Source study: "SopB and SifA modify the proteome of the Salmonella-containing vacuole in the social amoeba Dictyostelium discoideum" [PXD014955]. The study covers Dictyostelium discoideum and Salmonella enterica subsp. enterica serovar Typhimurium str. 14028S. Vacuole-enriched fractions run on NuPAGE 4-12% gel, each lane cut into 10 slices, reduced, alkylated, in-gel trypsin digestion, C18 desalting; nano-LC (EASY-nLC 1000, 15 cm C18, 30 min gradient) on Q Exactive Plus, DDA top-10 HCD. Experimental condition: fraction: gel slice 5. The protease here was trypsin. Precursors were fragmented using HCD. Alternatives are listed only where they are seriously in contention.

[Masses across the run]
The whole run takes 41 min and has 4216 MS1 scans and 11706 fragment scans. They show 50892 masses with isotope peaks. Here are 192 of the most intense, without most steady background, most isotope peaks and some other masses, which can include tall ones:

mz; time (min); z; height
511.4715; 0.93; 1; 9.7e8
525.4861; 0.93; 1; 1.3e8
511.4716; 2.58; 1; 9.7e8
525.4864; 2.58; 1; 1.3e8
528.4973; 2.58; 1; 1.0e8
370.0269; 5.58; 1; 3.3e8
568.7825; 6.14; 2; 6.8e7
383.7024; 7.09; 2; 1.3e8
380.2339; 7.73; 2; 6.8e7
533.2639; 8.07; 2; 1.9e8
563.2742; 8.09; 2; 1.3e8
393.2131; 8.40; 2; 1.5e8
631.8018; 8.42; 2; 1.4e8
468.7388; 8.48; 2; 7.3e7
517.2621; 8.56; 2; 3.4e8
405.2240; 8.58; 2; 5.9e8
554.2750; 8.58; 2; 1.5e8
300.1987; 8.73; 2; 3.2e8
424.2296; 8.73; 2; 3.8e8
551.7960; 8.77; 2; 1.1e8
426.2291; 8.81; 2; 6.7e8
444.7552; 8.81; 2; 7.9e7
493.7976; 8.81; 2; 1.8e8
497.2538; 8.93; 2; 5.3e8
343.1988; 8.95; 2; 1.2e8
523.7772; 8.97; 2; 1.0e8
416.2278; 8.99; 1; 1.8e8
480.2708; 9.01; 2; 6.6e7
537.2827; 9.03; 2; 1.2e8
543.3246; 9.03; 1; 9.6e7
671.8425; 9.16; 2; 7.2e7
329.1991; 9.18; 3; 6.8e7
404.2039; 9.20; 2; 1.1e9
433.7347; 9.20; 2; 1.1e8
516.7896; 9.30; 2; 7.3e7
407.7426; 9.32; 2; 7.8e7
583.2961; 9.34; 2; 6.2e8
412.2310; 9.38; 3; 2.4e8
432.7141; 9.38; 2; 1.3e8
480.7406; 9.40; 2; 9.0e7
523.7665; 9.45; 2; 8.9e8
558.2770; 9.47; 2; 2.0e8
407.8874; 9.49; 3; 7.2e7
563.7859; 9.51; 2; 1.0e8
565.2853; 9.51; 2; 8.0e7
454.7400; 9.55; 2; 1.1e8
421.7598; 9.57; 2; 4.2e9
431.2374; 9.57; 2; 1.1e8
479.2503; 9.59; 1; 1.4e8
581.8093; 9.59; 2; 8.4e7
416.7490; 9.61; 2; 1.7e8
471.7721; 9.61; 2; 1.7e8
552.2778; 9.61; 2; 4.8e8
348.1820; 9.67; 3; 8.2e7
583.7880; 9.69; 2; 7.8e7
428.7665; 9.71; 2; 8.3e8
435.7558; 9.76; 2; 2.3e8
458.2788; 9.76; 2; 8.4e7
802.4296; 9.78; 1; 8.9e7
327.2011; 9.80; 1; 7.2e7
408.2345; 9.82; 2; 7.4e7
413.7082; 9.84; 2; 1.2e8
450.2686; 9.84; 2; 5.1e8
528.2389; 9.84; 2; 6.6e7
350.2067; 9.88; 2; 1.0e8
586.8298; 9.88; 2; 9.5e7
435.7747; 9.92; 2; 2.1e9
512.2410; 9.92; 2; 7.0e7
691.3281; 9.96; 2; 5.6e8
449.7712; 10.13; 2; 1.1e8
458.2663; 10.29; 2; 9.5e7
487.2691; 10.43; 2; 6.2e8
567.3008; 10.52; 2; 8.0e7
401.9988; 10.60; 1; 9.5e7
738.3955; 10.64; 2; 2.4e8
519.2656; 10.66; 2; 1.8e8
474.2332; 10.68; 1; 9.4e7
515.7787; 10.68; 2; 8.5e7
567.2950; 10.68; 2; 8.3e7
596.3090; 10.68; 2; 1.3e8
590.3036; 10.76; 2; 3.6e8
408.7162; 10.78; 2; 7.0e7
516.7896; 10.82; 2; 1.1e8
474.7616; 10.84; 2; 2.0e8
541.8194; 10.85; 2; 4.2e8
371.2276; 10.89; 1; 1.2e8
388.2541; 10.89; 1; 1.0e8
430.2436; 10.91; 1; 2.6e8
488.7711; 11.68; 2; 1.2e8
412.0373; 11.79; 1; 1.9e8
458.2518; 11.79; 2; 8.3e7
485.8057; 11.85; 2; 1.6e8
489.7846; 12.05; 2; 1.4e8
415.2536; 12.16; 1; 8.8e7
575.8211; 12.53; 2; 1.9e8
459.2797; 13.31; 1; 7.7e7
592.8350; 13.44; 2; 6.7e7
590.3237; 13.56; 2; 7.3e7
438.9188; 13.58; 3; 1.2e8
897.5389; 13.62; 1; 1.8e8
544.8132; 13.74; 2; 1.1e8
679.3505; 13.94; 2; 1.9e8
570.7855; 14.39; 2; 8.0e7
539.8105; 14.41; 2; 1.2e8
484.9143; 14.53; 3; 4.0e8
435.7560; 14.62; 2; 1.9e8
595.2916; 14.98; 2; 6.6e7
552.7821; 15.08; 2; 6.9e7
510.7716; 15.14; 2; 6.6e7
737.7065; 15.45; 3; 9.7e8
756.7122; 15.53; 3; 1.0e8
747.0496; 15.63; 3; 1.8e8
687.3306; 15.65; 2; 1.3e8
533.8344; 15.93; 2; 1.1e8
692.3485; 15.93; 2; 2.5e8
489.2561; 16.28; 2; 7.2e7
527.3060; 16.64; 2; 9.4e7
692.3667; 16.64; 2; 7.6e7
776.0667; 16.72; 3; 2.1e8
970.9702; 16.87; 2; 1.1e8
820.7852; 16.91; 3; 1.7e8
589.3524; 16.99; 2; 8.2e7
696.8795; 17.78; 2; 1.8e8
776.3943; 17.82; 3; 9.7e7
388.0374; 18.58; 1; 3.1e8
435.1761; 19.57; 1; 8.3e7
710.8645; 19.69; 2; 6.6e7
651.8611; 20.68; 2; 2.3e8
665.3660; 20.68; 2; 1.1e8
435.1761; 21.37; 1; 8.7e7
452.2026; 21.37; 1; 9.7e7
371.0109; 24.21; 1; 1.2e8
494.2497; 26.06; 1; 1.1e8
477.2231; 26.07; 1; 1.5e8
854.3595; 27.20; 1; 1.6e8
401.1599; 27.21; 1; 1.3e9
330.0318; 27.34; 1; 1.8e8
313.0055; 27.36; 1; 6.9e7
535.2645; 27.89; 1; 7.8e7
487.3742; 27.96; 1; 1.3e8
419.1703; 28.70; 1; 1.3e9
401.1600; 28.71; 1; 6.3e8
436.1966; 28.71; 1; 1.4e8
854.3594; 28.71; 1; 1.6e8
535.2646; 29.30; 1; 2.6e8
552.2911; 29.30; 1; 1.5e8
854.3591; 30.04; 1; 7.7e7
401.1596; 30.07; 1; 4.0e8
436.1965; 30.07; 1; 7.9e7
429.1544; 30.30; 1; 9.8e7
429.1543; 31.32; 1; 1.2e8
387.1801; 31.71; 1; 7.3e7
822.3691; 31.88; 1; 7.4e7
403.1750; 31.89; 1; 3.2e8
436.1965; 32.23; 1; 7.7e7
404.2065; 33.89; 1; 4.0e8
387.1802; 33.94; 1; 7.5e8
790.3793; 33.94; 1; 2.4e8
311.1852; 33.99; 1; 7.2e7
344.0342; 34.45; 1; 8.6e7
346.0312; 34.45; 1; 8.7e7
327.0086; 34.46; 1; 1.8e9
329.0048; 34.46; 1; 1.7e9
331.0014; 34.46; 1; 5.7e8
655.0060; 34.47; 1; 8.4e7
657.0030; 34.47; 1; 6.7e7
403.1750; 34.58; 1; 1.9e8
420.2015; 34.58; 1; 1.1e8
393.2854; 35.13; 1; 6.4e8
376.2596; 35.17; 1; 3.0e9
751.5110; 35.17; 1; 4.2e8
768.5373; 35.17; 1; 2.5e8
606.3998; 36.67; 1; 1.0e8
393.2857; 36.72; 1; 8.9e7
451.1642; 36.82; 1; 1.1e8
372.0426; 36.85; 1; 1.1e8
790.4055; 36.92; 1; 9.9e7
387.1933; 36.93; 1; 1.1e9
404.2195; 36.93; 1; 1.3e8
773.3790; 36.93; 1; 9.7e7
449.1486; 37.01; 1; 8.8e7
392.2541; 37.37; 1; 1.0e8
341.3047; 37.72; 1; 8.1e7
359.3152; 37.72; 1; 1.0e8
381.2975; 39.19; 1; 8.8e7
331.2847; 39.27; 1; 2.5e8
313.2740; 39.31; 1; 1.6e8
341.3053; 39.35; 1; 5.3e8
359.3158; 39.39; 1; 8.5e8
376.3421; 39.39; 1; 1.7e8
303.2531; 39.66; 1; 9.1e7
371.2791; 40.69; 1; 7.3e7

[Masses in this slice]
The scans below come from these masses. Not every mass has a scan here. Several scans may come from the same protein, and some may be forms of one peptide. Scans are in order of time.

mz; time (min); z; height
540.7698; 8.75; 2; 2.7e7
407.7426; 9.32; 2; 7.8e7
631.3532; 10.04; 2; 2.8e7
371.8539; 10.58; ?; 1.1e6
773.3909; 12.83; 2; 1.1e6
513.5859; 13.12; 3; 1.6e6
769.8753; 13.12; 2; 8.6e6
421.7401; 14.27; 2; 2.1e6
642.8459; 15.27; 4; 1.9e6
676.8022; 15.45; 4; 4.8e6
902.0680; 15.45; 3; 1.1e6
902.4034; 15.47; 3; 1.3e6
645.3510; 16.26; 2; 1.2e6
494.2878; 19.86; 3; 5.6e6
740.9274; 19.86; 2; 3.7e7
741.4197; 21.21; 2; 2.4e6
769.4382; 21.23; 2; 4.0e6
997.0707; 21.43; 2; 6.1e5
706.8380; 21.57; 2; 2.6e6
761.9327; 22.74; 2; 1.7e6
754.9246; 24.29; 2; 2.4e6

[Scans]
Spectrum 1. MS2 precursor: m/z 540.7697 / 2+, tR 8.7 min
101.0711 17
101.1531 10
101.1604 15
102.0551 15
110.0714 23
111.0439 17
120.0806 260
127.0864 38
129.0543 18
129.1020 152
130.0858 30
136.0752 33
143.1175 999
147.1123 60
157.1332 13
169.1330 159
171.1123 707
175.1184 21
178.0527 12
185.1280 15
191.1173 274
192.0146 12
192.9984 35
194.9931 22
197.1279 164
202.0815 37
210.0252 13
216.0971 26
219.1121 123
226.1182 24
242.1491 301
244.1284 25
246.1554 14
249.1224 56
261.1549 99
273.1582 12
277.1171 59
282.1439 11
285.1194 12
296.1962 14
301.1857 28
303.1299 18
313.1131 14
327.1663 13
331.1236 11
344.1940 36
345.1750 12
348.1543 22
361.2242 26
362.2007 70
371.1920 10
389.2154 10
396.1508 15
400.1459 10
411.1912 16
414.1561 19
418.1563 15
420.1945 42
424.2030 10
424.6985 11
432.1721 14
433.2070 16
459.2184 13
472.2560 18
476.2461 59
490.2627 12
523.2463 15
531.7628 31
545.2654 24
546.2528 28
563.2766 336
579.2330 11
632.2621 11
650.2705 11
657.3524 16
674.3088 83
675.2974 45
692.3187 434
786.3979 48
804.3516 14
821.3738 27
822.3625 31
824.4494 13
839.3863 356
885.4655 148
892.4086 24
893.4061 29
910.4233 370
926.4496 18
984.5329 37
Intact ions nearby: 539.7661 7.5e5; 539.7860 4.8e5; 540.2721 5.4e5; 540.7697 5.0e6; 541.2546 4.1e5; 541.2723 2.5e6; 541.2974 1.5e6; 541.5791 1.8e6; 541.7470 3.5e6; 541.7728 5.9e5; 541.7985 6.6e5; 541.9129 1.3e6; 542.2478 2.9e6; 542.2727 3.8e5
Suggested sequence: GLAFESNTNK
Est. probability: 99%
Identified fragments: 102.0551 imm E | 120.0806 imm F | 129.1020 y1-H2O | 130.0858 y1-NH3 | 143.1175 a2 | 147.1123 y1 | 157.1332 int(LA-CO) | 171.1123 b2 | 185.1280 int(LA) | 191.1173 int(AF-CO) | 202.0815 int(SN) | 216.0971 int(NT) | 219.1121 int(AF) | 242.1491 b3 | 244.1284 y2-NH3 | 249.1224 int(FE-CO) | 261.1549 y2 | 277.1171 int(FE) | 282.1439 y5++ | 285.1194 int(SNT-H2O) | 303.1299 int(SNT) | 313.1131 int(ESN-H2O) | 331.1236 int(ESN) | 344.1940 y3-H2O | 345.1750 y3-NH3 | 348.1543 int(AFE) | 361.2242 a4 | 362.2007 y3 | 389.2154 b4 | 411.1912 y7-H2O++ | 420.1945 y7++ | 432.1721 int(ESNT) | 459.2184 y4-NH3 | 476.2461 y4 | 531.7628 precursor-H2O++ | 545.2654 y5-H2O | 546.2528 y5-NH3 | 563.2766 y5 | 674.3088 y6-H2O | 675.2974 y6-NH3 | 692.3187 y6 | 821.3738 y7-H2O | 822.3625 y7-NH3 | 839.3863 y7 | 892.4086 y8-H2O | 910.4233 y8

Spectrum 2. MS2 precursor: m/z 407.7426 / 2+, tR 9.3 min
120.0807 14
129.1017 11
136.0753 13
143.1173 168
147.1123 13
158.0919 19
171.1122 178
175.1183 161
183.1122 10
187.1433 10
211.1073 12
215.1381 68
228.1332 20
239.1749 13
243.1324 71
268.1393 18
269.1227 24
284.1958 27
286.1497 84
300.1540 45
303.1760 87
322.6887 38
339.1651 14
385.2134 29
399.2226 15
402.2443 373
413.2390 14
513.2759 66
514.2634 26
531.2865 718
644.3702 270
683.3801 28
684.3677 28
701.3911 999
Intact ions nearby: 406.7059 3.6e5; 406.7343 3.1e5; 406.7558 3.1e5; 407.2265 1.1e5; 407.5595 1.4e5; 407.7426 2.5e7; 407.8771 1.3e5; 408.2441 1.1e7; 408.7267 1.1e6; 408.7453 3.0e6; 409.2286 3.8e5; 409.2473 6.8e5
Suggested sequence: LGIEVQR
Est. probability: 99%
Identified fragments: 143.1173 a2 | 158.0919 y1-NH3 | 171.1122 b2 | 175.1183 y1 | 215.1381 int(IE-CO) | 228.1332 int(VQ) | 243.1324 int(IE) | 284.1958 b3 | 286.1497 y2-NH3 | 300.1540 int(GIE) | 303.1760 y2 | 322.6887 y5++ | 385.2134 y3-NH3 | 399.2226 int(GIEV) | 402.2443 y3 | 413.2390 b4 | 513.2759 y4-H2O | 514.2634 y4-NH3 | 531.2865 y4 | 644.3702 y5 | 683.3801 y6-H2O | 684.3677 y6-NH3 | 701.3911 y6

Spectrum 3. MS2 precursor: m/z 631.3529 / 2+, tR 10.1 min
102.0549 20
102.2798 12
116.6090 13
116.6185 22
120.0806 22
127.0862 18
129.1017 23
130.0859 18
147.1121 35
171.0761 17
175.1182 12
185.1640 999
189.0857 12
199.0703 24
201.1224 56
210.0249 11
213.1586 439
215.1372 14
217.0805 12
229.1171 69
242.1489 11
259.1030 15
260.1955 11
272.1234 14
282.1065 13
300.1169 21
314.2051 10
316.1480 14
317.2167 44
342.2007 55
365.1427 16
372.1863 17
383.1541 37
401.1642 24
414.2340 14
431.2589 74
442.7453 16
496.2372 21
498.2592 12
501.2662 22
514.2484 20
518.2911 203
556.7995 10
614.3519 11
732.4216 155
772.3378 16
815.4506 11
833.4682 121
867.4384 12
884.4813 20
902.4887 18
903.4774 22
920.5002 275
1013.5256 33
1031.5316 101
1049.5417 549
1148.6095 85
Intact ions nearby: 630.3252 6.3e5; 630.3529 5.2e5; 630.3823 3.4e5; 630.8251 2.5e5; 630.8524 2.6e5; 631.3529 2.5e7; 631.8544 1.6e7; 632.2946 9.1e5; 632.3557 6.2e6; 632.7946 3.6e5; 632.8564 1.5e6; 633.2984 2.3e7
Suggested sequence: IVESTTLSNGLK
Est. probability: 99%
Identified fragments: 102.0549 imm E | 129.1017 y1-H2O | 130.0859 y1-NH3 | 147.1121 y1 | 171.0761 int(ST-H2O) | 185.1640 a2 | 189.0857 int(ST) | 199.0703 int(ES-H2O) | 201.1224 int(LS) | 213.1586 b2 | 215.1372 int(TL) | 217.0805 int(ES) | 229.1171 int(VE) | 259.1030 int(SNG) | 260.1955 y2 | 314.2051 a3 | 316.1480 int(VES) | 317.2167 y3 | 342.2007 b3 | 372.1863 int(LSNG) | 414.2340 y4-NH3 | 431.2589 y4 | 501.2662 y5-NH3 | 518.2911 y5 | 614.3519 y6-NH3 | 732.4216 y7 | 815.4506 y8-H2O | 833.4682 y8 | 902.4887 y9-H2O | 903.4774 y9-NH3 | 920.5002 y9 | 1031.5316 y10-H2O | 1049.5417 y10 | 1148.6095 y11

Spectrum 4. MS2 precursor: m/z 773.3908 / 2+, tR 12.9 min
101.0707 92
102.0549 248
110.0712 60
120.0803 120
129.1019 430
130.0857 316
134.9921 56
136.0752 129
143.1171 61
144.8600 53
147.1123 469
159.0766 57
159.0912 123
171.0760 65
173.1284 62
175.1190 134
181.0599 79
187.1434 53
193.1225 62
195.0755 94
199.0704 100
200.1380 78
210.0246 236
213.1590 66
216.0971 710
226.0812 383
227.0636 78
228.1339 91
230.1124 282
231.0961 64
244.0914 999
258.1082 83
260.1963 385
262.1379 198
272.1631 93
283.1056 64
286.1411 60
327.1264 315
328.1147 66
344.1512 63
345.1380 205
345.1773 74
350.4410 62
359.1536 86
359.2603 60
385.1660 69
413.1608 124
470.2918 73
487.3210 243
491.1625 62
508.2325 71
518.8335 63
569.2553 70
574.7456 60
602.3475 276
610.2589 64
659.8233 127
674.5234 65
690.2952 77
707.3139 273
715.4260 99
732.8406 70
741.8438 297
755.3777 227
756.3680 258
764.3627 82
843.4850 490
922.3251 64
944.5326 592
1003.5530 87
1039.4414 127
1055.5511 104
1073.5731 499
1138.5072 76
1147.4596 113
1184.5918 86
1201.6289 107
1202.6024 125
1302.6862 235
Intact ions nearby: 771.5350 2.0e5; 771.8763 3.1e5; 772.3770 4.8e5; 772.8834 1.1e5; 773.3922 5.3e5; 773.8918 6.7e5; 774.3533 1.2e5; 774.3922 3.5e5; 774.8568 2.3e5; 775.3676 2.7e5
Suggested sequence: NETQETAGLN(+0.98)QVLK
Est. probability: 95%
Identified fragments: 101.0707 imm Q | 102.0549 imm E | 129.1019 y1-H2O | 130.0857 y1-NH3 | 147.1123 y1 | 200.1380 int(QV-CO) | 213.1590 int(VL) | 216.0971 a2 | 226.0812 b2-H2O | 227.0636 b2-NH3 | 228.1339 int(QV) | 230.1124 int(TQ) | 231.0961 int(ET) | 244.0914 b2 | 258.1082 int(QE) | 260.1963 y2 | 327.1264 b3-H2O | 328.1147 b3-NH3 | 345.1380 b3 | 359.1536 int(ETQ) | 359.2603 y3 | 470.2918 y4-NH3 | 487.3210 y4 | 602.3475 y5 | 715.4260 y6 | 843.4850 y8 | 944.5326 y9 | 1055.5511 y10-H2O | 1073.5731 y10 | 1184.5918 y11-NH3 | 1201.6289 y11 | 1302.6862 y12

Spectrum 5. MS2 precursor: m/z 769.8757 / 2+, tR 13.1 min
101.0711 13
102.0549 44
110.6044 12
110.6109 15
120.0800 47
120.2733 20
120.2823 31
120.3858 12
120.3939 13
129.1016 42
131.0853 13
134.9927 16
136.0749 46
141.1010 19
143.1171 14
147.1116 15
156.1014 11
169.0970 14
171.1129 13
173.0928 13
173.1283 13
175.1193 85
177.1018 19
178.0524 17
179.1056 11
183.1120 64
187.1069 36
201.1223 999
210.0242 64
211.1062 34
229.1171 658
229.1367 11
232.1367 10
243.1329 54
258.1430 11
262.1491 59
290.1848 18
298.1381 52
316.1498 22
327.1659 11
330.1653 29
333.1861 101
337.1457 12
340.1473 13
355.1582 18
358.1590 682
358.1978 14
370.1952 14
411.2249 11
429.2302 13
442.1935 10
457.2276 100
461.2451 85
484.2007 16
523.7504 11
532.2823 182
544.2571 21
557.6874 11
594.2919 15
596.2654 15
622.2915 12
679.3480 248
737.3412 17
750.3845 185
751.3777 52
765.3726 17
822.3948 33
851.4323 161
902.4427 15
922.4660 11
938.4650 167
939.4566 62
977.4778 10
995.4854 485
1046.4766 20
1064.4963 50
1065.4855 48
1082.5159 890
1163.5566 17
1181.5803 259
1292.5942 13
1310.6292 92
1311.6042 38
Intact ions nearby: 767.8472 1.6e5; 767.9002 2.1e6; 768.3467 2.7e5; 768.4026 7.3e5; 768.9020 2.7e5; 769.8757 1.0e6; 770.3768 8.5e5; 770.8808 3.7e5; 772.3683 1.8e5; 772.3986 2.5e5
Suggested sequence: DIEVSGSTAFAQASR
Est. probability: 99%
Identified fragments: 101.0711 imm Q | 102.0549 imm E | 120.0800 imm F | 169.0970 int(VS-H2O) | 173.0928 int(TA) | 175.1193 y1 | 187.1069 int(VS) | 201.1223 a2 | 211.1062 b2-H2O | 229.1171 b2 | 243.1329 int(IE) | 262.1491 y2 | 298.1381 int(EVS-H2O) | 316.1498 int(EVS) | 330.1653 a3 | 333.1861 y3 | 340.1473 b3-H2O | 358.1590 b3 | 429.2302 a4 | 457.2276 b4 | 461.2451 y4 | 532.2823 y5 | 544.2571 b5 | 679.3480 y6 | 750.3845 y7 | 851.4323 y8 | 938.4650 y9 | 977.4778 y10-H2O | 995.4854 y10 | 1065.4855 y11-NH3 | 1082.5159 y11 | 1181.5803 y12 | 1310.6292 y13

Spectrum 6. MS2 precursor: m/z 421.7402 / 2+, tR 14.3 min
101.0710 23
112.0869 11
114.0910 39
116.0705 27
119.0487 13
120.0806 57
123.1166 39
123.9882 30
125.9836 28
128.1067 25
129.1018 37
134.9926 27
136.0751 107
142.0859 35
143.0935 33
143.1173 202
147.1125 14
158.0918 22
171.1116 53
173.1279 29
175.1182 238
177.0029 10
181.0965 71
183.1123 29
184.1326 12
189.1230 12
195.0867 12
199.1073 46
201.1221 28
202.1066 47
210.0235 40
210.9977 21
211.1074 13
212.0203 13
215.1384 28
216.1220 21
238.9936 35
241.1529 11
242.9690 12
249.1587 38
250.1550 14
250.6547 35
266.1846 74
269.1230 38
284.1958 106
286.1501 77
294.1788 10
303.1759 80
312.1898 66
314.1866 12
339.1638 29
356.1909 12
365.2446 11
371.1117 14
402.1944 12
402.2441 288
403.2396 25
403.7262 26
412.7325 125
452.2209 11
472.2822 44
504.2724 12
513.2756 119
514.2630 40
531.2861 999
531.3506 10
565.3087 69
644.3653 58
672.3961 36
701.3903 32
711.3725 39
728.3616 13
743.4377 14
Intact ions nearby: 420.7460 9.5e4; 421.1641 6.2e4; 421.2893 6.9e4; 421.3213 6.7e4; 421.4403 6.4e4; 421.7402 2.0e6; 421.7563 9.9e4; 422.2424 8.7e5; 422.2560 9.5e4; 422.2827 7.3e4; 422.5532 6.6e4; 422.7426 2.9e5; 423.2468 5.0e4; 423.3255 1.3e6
Compared with scan 2, this peptide measures about 28.00 Da heavier. The peaks in common include scan 2's y1, y2, y3, y4, y5 and y6. Moved by the same mass: that scan's b2 to 199.1073, b3 to 312.1898.
Suggested sequence: (+27.99)-LGIEVQR
Est. probability: 90%
Identified fragments: 101.0710 imm Q | 112.0869 imm R-NH3 | 114.0910 a1 | 142.0859 b1 | 158.0918 y1-NH3 | 171.1116 a2 | 175.1182 y1 | 181.0965 b2-H2O | 199.1073 b2 | 284.1958 a3 | 286.1501 y2-NH3 | 294.1788 b3-H2O | 303.1759 y2 | 312.1898 b3 | 402.2441 y3 | 412.7325 precursor-H2O++ | 513.2756 y4-H2O | 514.2630 y4-NH3 | 531.2861 y4 | 644.3653 y5 | 701.3903 y6

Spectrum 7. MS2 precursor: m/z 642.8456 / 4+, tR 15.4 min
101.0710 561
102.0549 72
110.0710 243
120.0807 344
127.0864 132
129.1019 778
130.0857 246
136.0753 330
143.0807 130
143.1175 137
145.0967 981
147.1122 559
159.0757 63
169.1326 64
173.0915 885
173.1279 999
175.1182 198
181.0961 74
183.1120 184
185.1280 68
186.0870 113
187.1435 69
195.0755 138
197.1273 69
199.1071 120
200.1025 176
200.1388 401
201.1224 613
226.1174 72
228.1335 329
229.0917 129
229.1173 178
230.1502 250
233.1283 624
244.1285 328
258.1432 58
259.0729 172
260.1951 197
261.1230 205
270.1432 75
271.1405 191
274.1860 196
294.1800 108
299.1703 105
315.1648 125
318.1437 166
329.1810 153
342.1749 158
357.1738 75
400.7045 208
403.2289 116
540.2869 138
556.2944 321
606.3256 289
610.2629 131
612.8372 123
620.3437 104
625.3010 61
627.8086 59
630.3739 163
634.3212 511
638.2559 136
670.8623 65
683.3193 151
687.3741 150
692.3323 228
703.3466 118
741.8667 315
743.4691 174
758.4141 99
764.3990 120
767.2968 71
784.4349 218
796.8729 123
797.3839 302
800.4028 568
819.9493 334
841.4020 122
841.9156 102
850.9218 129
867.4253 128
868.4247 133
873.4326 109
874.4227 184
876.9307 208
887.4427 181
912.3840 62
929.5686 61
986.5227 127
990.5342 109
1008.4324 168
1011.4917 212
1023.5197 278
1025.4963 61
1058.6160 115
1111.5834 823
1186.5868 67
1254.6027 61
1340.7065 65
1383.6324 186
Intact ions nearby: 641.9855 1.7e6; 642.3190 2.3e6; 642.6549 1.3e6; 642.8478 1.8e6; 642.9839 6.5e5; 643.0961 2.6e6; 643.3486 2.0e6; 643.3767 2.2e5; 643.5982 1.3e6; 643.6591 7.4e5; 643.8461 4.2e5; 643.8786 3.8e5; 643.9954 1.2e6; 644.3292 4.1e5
Suggested sequence: SLQM(+15.99)LNNLANITKPTLPYHEVR
Est. probability: 99%
Identified fragments: 101.0710 imm Q | 102.0549 imm E | 110.0710 imm H | 136.0753 imm Y | 173.1279 a2 | 175.1182 y1 | 183.1120 b2-H2O | 201.1224 b2 | 274.1860 y2 | 299.1703 int(NLA) | 329.1810 b3 | 342.1749 int(LNN) | 400.7045 y6++ | 403.2289 y3 | 540.2869 y4 | 556.2944 y9++ | 620.3437 y10++ | 670.8623 y11++ | 703.3466 b6 | 784.4349 y13++ | 800.4028 y6 | 819.9493 y14++ | 990.5342 y17++ | 1111.5834 y9

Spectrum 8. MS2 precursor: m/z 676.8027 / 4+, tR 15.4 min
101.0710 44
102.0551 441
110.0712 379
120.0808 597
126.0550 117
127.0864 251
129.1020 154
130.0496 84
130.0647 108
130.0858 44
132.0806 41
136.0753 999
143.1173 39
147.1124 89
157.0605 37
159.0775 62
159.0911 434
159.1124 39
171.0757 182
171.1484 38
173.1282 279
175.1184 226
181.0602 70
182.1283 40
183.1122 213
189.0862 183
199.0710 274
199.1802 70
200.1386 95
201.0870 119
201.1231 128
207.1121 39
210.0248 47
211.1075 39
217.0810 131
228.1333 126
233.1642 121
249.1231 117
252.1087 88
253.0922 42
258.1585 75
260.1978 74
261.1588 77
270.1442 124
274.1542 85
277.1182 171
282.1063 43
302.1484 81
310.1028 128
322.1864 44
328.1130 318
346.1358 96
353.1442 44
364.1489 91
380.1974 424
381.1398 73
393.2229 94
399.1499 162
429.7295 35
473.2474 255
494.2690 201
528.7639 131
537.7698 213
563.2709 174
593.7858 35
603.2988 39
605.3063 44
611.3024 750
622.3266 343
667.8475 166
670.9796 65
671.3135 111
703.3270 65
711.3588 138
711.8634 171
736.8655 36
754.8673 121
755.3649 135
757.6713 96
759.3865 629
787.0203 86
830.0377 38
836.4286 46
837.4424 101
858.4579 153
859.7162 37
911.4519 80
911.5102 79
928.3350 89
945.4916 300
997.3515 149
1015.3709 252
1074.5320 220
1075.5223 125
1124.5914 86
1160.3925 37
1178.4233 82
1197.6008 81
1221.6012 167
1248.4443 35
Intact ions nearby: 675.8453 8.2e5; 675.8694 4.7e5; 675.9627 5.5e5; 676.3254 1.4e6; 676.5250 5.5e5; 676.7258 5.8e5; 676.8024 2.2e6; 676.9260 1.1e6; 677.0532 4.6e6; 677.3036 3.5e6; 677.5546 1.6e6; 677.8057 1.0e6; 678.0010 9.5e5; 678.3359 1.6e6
Suggested sequence: ESEAYNHDSYSSIFESVHQTAFR
Est. probability: 99%
Identified fragments: 101.0710 imm Q | 102.0551 a1 | 110.0712 imm H | 120.0808 imm F | 136.0753 imm Y | 173.1282 int(SI-CO) | 175.1184 y1 | 183.1122 int(SI-H2O) | 189.0862 a2 | 199.0710 b2-H2O | 201.0870 int(EA) | 201.1231 int(SI) | 217.0810 b2 | 233.1642 int(IF-CO) | 249.1231 int(FE-CO) | 252.1087 int(NH) | 253.0922 int(HD) | 261.1588 int(IF) | 277.1182 int(FE) | 322.1864 y2 | 328.1130 b3-H2O | 346.1358 int(EAY-H2O) | 364.1489 int(EAY) | 380.1974 y6++ | 393.2229 y3 | 399.1499 b4-H2O | 429.7295 y7++ | 473.2474 y8++ | 494.2690 y4 | 528.7639 y9-H2O++ | 537.7698 y9++ | 605.3063 y5-NH3 | 611.3024 y10++ | 622.3266 y5 | 667.8475 y11++ | 670.9796 y17+++ | 671.3135 y17+++ 13C | 711.3588 y12++ | 711.8634 y12++ 13C | 754.8673 y13++ | 755.3649 y13++ 13C | 759.3865 y6 | 787.0203 y20+++ | 830.0377 y21+++ | 858.4579 y7 | 928.3350 b8-H2O | 945.4916 y8 | 1015.3709 b9-H2O | 1074.5320 y9 | 1178.4233 b10-H2O | 1221.6012 y10

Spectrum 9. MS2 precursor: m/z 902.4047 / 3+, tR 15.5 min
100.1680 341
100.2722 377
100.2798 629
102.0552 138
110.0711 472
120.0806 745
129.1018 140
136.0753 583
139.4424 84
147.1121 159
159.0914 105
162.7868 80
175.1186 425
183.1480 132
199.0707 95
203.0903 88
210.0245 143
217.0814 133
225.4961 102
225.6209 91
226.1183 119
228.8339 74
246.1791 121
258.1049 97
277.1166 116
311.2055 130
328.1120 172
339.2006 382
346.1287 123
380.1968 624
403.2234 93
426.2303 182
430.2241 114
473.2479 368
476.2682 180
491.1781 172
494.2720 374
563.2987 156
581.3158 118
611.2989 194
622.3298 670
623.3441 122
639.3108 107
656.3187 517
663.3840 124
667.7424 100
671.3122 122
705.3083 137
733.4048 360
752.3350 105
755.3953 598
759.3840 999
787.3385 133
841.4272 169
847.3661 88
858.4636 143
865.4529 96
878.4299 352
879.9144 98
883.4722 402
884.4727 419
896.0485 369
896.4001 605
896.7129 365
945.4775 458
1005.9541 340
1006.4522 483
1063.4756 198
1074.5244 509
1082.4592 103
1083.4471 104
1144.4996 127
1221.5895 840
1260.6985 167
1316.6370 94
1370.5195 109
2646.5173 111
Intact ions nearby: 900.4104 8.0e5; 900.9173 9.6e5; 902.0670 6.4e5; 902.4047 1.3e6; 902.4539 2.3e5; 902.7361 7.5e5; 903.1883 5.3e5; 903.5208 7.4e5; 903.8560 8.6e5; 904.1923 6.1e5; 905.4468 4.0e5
Suggested sequence: ESEAYNHDSYSSIFESVHQTAFR isolated at M+1
Est. probability: 98%
Identified fragments: 102.0552 a1 | 110.0711 imm H | 120.0806 imm F | 136.0753 imm Y | 175.1186 y1 | 199.0707 b2-H2O | 217.0814 b2 | 277.1166 int(FE) | 328.1120 b3-H2O | 346.1287 b3 | 380.1968 y6++ | 473.2479 y8++ | 476.2682 y4-H2O | 494.2720 y4 | 611.2989 y10++ | 622.3298 y5 | 759.3840 y6 | 841.4272 y7-NH3 | 858.4636 y7 | 879.9144 y15++ | 896.0485 precursor-H2O+++ | 896.4001 precursor-NH3+++ | 945.4775 y8 | 1005.9541 y17++ | 1006.4522 y17++ 13C | 1074.5244 y9 | 1144.4996 y19++ | 1221.5895 y10 | 1370.5195 b12

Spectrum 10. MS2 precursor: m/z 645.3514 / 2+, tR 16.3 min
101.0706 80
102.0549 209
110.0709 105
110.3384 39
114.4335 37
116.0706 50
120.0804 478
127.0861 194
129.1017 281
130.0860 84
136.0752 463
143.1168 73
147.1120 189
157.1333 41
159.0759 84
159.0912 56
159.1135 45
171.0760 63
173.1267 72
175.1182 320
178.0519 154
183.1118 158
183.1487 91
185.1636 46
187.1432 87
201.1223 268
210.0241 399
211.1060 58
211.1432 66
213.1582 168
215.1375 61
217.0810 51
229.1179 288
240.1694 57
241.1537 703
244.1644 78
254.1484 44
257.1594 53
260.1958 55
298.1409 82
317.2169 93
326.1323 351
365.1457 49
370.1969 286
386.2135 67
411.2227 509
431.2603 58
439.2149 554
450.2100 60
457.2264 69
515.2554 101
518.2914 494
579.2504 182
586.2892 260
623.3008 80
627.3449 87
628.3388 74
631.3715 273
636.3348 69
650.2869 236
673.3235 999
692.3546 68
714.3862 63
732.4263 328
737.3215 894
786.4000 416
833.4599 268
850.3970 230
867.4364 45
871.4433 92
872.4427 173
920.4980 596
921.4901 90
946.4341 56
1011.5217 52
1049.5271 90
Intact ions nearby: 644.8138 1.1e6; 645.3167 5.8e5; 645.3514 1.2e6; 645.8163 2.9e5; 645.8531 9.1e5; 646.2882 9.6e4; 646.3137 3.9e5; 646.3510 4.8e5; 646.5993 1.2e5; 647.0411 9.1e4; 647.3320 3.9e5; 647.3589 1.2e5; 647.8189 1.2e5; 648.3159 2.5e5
Against scan 3, the neutral mass is about 28.00 Da heavier. Shared peaks include that scan's y1, y2, y3, y4, y5, y7, y8 and y9. Shifted by that mass: that scan's b2 to 241.1537, b3 to 370.1969.
Suggested sequence: (+27.99)-IVESTTLSNGLK
Est. probability: 90%
Identified fragments: 102.0549 imm E | 129.1017 y1-H2O | 130.0860 y1-NH3 | 147.1120 y1 | 213.1582 a2 | 241.1537 b2 | 260.1958 y2 | 317.2169 y3 | 370.1969 b3 | 431.2603 y4 | 439.2149 b4-H2O | 457.2264 b4 | 518.2914 y5 | 631.3715 y6 | 636.3348 precursor-H2O++ | 732.4263 y7 | 833.4599 y8 | 920.4980 y9

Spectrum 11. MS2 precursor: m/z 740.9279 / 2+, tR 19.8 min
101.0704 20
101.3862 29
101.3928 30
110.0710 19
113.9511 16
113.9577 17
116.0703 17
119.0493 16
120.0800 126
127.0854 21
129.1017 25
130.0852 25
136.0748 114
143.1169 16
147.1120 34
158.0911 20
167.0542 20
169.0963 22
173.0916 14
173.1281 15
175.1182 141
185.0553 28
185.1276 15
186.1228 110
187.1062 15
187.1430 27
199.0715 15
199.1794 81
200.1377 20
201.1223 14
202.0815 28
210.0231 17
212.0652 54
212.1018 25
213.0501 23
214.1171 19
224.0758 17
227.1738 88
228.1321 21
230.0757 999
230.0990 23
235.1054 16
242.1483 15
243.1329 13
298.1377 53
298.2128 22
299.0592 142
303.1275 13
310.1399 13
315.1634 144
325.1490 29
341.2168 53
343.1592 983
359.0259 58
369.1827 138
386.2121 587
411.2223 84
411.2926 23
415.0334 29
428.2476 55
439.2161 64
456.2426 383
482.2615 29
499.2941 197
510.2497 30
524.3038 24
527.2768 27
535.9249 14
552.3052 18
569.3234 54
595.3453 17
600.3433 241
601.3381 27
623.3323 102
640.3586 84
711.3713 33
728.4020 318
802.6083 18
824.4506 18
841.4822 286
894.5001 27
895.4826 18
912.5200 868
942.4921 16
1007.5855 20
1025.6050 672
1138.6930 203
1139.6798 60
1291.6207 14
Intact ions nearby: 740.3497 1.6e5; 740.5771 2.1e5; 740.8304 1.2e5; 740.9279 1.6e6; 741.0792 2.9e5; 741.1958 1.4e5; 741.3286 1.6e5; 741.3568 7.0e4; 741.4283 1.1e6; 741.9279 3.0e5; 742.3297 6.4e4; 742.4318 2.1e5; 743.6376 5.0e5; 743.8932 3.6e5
Suggested sequence: DNLLIALQTLPNR
Est. probability: 99%
Identified fragments: 101.0704 imm Q | 158.0911 y1-NH3 | 175.1182 y1 | 185.1276 int(IA) | 199.1794 int(LL-CO) | 200.1377 int(NL-CO) | 202.0815 a2 | 212.0652 b2-H2O | 212.1018 int(PN) | 213.0501 b2-NH3 | 227.1738 int(LL) | 228.1321 int(NL) | 230.0757 b2 | 242.1483 int(LQ) | 298.2128 int(LIA) | 315.1634 a3 | 325.1490 b3-H2O | 341.2168 int(NLL) | 343.1592 b3 | 369.1827 y3-NH3 | 386.2121 y3 | 411.2926 int(LLIA) | 428.2476 a4 | 439.2161 b4-NH3 | 456.2426 b4 | 499.2941 y4 | 552.3052 b5-NH3 | 569.3234 b5 | 600.3433 y5 | 623.3323 b6-NH3 | 640.3586 b6 | 711.3713 y6-NH3 | 728.4020 y6 | 824.4506 y7-NH3 | 841.4822 y7 | 912.5200 y8 | 1007.5855 y9-H2O | 1025.6050 y9 | 1138.6930 y10

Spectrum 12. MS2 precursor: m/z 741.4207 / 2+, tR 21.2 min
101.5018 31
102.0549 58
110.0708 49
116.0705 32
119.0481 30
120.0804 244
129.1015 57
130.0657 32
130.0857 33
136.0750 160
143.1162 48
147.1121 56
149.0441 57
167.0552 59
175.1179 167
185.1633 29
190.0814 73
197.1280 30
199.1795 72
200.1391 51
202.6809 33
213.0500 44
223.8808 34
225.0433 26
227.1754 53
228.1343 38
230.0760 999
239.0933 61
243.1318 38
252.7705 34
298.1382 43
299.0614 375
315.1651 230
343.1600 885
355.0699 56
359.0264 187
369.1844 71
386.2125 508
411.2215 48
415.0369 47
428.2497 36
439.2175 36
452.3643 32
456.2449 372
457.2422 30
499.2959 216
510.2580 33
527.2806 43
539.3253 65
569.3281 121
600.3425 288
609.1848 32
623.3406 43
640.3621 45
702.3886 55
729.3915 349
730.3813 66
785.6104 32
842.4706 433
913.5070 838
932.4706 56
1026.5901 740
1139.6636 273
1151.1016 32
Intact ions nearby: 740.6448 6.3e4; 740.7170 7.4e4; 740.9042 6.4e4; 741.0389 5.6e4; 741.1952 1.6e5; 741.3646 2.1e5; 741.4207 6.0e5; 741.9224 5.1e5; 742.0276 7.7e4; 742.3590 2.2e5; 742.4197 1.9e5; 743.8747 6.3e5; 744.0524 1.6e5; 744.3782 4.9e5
Against scan 11, this peptide measures about 0.99 Da heavier. Shared peaks include scan 11's b3, b4, b5, b6, y1, y3, y4 and y5. Shifted by that mass: that scan's y6 to 729.3915, y7 to 842.4706, y8 to 913.5070, y9 to 1026.5901, y10 to 1139.6636.
Suggested sequence: DNLLIALQ(+0.98)TLPNR
Est. probability: 99%
Identified fragments: 175.1179 y1 | 199.1795 int(LL-CO) | 200.1391 int(NL-CO) | 213.0500 b2-NH3 | 227.1754 int(LL) | 228.1343 int(NL) | 230.0760 b2 | 243.1318 int(LQ(+0.98)) | 315.1651 a3 | 343.1600 b3 | 369.1844 y3-NH3 | 386.2125 y3 | 428.2497 a4 | 439.2175 b4-NH3 | 456.2449 b4 | 499.2959 y4 | 569.3281 b5 | 600.3425 y5 | 623.3406 b6-NH3 | 640.3621 b6 | 729.3915 y6 | 842.4706 y7 | 913.5070 y8 | 1026.5901 y9 | 1139.6636 y10

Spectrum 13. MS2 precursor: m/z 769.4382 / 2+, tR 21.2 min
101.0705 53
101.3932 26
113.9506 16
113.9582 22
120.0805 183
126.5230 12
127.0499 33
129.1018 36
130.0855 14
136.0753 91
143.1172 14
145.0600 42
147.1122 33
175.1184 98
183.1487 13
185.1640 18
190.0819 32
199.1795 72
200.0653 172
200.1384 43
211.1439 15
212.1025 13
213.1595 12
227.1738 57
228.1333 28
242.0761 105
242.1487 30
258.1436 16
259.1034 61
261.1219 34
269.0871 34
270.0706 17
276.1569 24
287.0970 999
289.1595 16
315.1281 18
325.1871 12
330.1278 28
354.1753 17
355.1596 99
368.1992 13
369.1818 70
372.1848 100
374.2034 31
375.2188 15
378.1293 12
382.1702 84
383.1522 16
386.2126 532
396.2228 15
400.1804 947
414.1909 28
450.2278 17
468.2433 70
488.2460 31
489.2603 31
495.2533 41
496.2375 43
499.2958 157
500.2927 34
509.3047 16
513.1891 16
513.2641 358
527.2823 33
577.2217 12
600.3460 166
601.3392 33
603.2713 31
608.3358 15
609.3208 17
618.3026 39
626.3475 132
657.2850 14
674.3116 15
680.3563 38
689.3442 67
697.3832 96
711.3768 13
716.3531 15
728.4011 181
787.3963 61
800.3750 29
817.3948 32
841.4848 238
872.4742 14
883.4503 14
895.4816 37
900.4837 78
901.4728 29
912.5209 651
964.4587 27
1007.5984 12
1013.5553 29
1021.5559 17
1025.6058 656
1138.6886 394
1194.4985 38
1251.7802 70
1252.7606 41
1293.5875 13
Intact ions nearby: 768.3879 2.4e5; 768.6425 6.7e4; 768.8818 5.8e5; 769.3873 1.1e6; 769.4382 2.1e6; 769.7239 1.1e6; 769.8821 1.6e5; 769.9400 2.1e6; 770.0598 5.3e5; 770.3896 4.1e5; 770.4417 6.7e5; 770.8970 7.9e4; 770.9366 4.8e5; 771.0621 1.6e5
Against scan 11, the neutral mass is about 57.02 Da heavier. Recurring here: scan 11's y3, y4, y5, y6, y7, y8, y9 and y10. Shifted by that mass: that scan's b2 to 287.0970, b3 to 400.1804, b4 to 513.2641, b5 to 626.3475, b6 to 697.3832.
Suggested sequence: D(+57.02)NLLIALQTLPNR
Est. probability: 65%
Identified fragments: 101.0705 imm Q | 145.0600 a1 | 175.1184 y1 | 183.1487 int(LP-CO) | 199.1795 int(LL-CO) | 200.1384 int(NL-CO) | 211.1439 int(LP) | 212.1025 int(PN) | 227.1738 int(LL) | 228.1333 int(NL) | 242.1487 int(LQ) | 259.1034 a2 | 269.0871 b2-H2O | 270.0706 b2-NH3 | 287.0970 b2 | 289.1595 y2 | 325.1871 int(LPN) | 368.1992 y3-H2O | 369.1818 y3-NH3 | 372.1848 a3 | 382.1702 b3-H2O | 383.1522 b3-NH3 | 386.2126 y3 | 400.1804 b3 | 495.2533 b4-H2O | 496.2375 b4-NH3 | 499.2958 y4 | 513.2641 b4 | 600.3460 y5 | 608.3358 b5-H2O | 609.3208 b5-NH3 | 626.3475 b5 | 680.3563 b6-NH3 | 697.3832 b6 | 711.3768 y6-NH3 | 728.4011 y6 | 841.4848 y7 | 912.5209 y8 | 1007.5984 y9-H2O | 1021.5559 b9-H2O | 1025.6058 y9 | 1138.6886 y10 | 1251.7802 y11

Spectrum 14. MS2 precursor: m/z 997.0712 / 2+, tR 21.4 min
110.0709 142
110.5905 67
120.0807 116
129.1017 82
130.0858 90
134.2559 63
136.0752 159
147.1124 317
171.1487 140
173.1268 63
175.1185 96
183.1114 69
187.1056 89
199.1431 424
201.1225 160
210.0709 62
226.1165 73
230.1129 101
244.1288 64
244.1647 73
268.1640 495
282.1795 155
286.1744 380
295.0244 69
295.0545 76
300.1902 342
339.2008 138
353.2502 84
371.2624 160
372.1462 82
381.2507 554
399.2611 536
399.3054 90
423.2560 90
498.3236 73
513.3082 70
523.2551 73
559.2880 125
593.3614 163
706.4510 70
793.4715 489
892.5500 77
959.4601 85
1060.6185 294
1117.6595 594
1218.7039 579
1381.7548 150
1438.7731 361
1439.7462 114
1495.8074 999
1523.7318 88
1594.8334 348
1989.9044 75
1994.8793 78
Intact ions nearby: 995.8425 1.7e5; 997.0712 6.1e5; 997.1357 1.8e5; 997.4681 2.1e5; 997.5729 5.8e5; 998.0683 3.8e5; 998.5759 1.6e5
Suggested sequence: VVSLVGGYTGPAVSLGLYIK
Est. probability: 99%
Identified fragments: 129.1017 y1-H2O | 130.0858 y1-NH3 | 136.0752 imm Y | 147.1124 y1 | 171.1487 a2 | 173.1268 int(SL-CO) | 183.1114 int(SL-H2O) | 187.1056 int(VS) | 199.1431 b2 | 201.1225 int(SL) | 226.1165 int(GPA) | 268.1640 b3-H2O | 282.1795 int(VSL-H2O) | 286.1744 b3 | 300.1902 int(VSL) | 371.2624 a4 | 381.2507 b4-H2O | 399.2611 b4 | 423.2560 y3 | 498.3236 b5 | 593.3614 y5 | 706.4510 y6 | 793.4715 y7 | 892.5500 y8 | 1060.6185 y10 | 1117.6595 y11 | 1218.7039 y12 | 1381.7548 y13 | 1438.7731 y14 | 1495.8074 y15

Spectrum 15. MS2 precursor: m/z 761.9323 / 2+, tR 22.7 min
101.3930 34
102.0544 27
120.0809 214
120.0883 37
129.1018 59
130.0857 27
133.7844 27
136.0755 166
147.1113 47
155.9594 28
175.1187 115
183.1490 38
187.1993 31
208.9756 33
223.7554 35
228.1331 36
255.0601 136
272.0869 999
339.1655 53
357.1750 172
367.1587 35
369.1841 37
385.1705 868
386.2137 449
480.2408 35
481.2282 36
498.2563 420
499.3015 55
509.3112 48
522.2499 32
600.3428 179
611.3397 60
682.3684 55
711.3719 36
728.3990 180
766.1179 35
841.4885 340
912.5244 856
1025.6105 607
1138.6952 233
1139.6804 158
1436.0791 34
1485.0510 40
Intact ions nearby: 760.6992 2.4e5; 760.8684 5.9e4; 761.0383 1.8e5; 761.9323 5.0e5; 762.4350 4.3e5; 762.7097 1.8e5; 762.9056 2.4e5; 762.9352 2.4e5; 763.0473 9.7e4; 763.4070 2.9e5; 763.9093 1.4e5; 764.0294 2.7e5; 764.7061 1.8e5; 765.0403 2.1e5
Compared with scan 11, this peptide measures about 42.01 Da heavier. Shared peaks include that scan's y3, y4, y5, y6, y7, y8, y9 and y10. Moved by the same mass: scan 11's b2 to 272.0869, b3 to 385.1705, b4 to 498.2563, b5 to 611.3397, b6 to 682.3684.
Suggested sequence: (+42.01)-DNLLIALQTLPNR
Est. probability: 70%
Identified fragments: 175.1187 y1 | 228.1331 int(NL) | 255.0601 b2-NH3 | 272.0869 b2 | 357.1750 a3 | 367.1587 b3-H2O | 369.1841 y3-NH3 | 385.1705 b3 | 386.2137 y3 | 480.2408 b4-H2O | 481.2282 b4-NH3 | 498.2563 b4 | 499.3015 y4 | 600.3428 y5 | 611.3397 b5 | 682.3684 b6 | 711.3719 y6-NH3 | 728.3990 y6 | 841.4885 y7 | 912.5244 y8 | 1025.6105 y9 | 1138.6952 y10

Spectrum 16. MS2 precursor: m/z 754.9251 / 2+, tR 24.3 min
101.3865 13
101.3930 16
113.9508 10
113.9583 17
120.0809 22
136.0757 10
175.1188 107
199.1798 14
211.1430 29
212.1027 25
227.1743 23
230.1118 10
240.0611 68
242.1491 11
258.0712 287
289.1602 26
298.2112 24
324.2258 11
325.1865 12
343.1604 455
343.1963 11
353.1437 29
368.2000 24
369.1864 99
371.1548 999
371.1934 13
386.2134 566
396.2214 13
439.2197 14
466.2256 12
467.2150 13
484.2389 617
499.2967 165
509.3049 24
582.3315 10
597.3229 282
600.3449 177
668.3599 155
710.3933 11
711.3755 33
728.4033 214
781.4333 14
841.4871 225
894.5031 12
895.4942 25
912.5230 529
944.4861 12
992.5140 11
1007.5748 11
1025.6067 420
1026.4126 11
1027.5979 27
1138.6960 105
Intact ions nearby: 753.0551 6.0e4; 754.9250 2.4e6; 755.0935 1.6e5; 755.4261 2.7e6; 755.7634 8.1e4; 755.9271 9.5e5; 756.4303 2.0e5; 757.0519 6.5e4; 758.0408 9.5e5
Against scan 11, the neutral mass is about 27.99 Da heavier. Recurring here: scan 11's y3, y4, y5, y6, y7, y8, y9 and y10. Shifted by that mass: scan 11's b2 to 258.0712, b3 to 371.1548, b4 to 484.2389, b5 to 597.3229, b6 to 668.3599.
Suggested sequence: (+27.99)-DNLLIALQTLPNR
Est. probability: 90%
Identified fragments: 175.1188 y1 | 199.1798 int(LL-CO) | 211.1430 int(LP) | 212.1027 int(PN) | 227.1743 int(LL) | 230.1118 int(QT) | 240.0611 b2-H2O | 242.1491 int(LQ) | 258.0712 b2 | 289.1602 y2 | 298.2112 int(LIA) | 325.1865 int(LPN) | 343.1604 a3 | 343.1963 int(LQT) | 353.1437 b3-H2O | 368.2000 y3-H2O | 369.1864 y3-NH3 | 371.1548 b3 | 386.2134 y3 | 466.2256 b4-H2O | 467.2150 b4-NH3 | 484.2389 b4 | 499.2967 y4 | 582.3315 y5-H2O | 597.3229 b5 | 600.3449 y5 | 668.3599 b6 | 710.3933 y6-H2O | 711.3755 y6-NH3 | 728.4033 y6 | 841.4871 y7 | 895.4942 y8-NH3 | 912.5230 y8 | 1025.6067 y9 | 1138.6960 y10

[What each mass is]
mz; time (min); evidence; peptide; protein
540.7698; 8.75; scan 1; GLAFESNTNK; mppA2
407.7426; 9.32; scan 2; LGIEVQR; mppA2
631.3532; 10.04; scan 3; IVESTTLSNGLK; mppA2
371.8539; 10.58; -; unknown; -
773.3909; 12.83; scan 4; NETQETAGLN(+0.98)QVLK; mppA2
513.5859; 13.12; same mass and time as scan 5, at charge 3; DIEVSGSTAFAQASR; mppA2
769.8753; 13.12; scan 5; DIEVSGSTAFAQASR; mppA2
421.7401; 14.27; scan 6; (+27.99)-LGIEVQR; mppA2
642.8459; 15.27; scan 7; SLQM(+15.99)LNNLANITKPTLPYHEVR; mppA2
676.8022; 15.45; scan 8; ESEAYNHDSYSSIFESVHQTAFR; mppA2
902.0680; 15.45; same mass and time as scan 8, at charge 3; ESEAYNHDSYSSIFESVHQTAFR; mppA2
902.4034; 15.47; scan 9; ESEAYNHDSYSSIFESVHQTAFR isolated at M+1; mppA2
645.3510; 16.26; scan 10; (+27.99)-IVESTTLSNGLK; mppA2
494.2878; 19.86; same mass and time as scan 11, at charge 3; DNLLIALQTLPNR; mppA2
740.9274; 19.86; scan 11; DNLLIALQTLPNR; mppA2
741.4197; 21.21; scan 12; DNLLIALQ(+0.98)TLPNR; mppA2
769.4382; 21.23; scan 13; D(+57.02)NLLIALQTLPNR (uncertain); mppA2, if the peptide is right
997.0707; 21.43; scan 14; VVSLVGGYTGPAVSLGLYIK; mppA2
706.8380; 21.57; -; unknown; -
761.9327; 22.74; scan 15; (+42.01)-DNLLIALQTLPNR (uncertain); mppA2, if the peptide is right
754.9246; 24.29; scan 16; (+27.99)-DNLLIALQTLPNR; mppA2

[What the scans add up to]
- Scans 1, 2, 3, 4, 5, 6, 7, 8, 9, 10, 11, 12, 14 and 16: 9 peptides of Mitochondrial-processing peptidase subunit alpha-2 (mppA2, Q54F93). These scans cover residues 21-52, 57-137 and 146-168 of its 445 residues. Scans 13 and 15 may belong here too.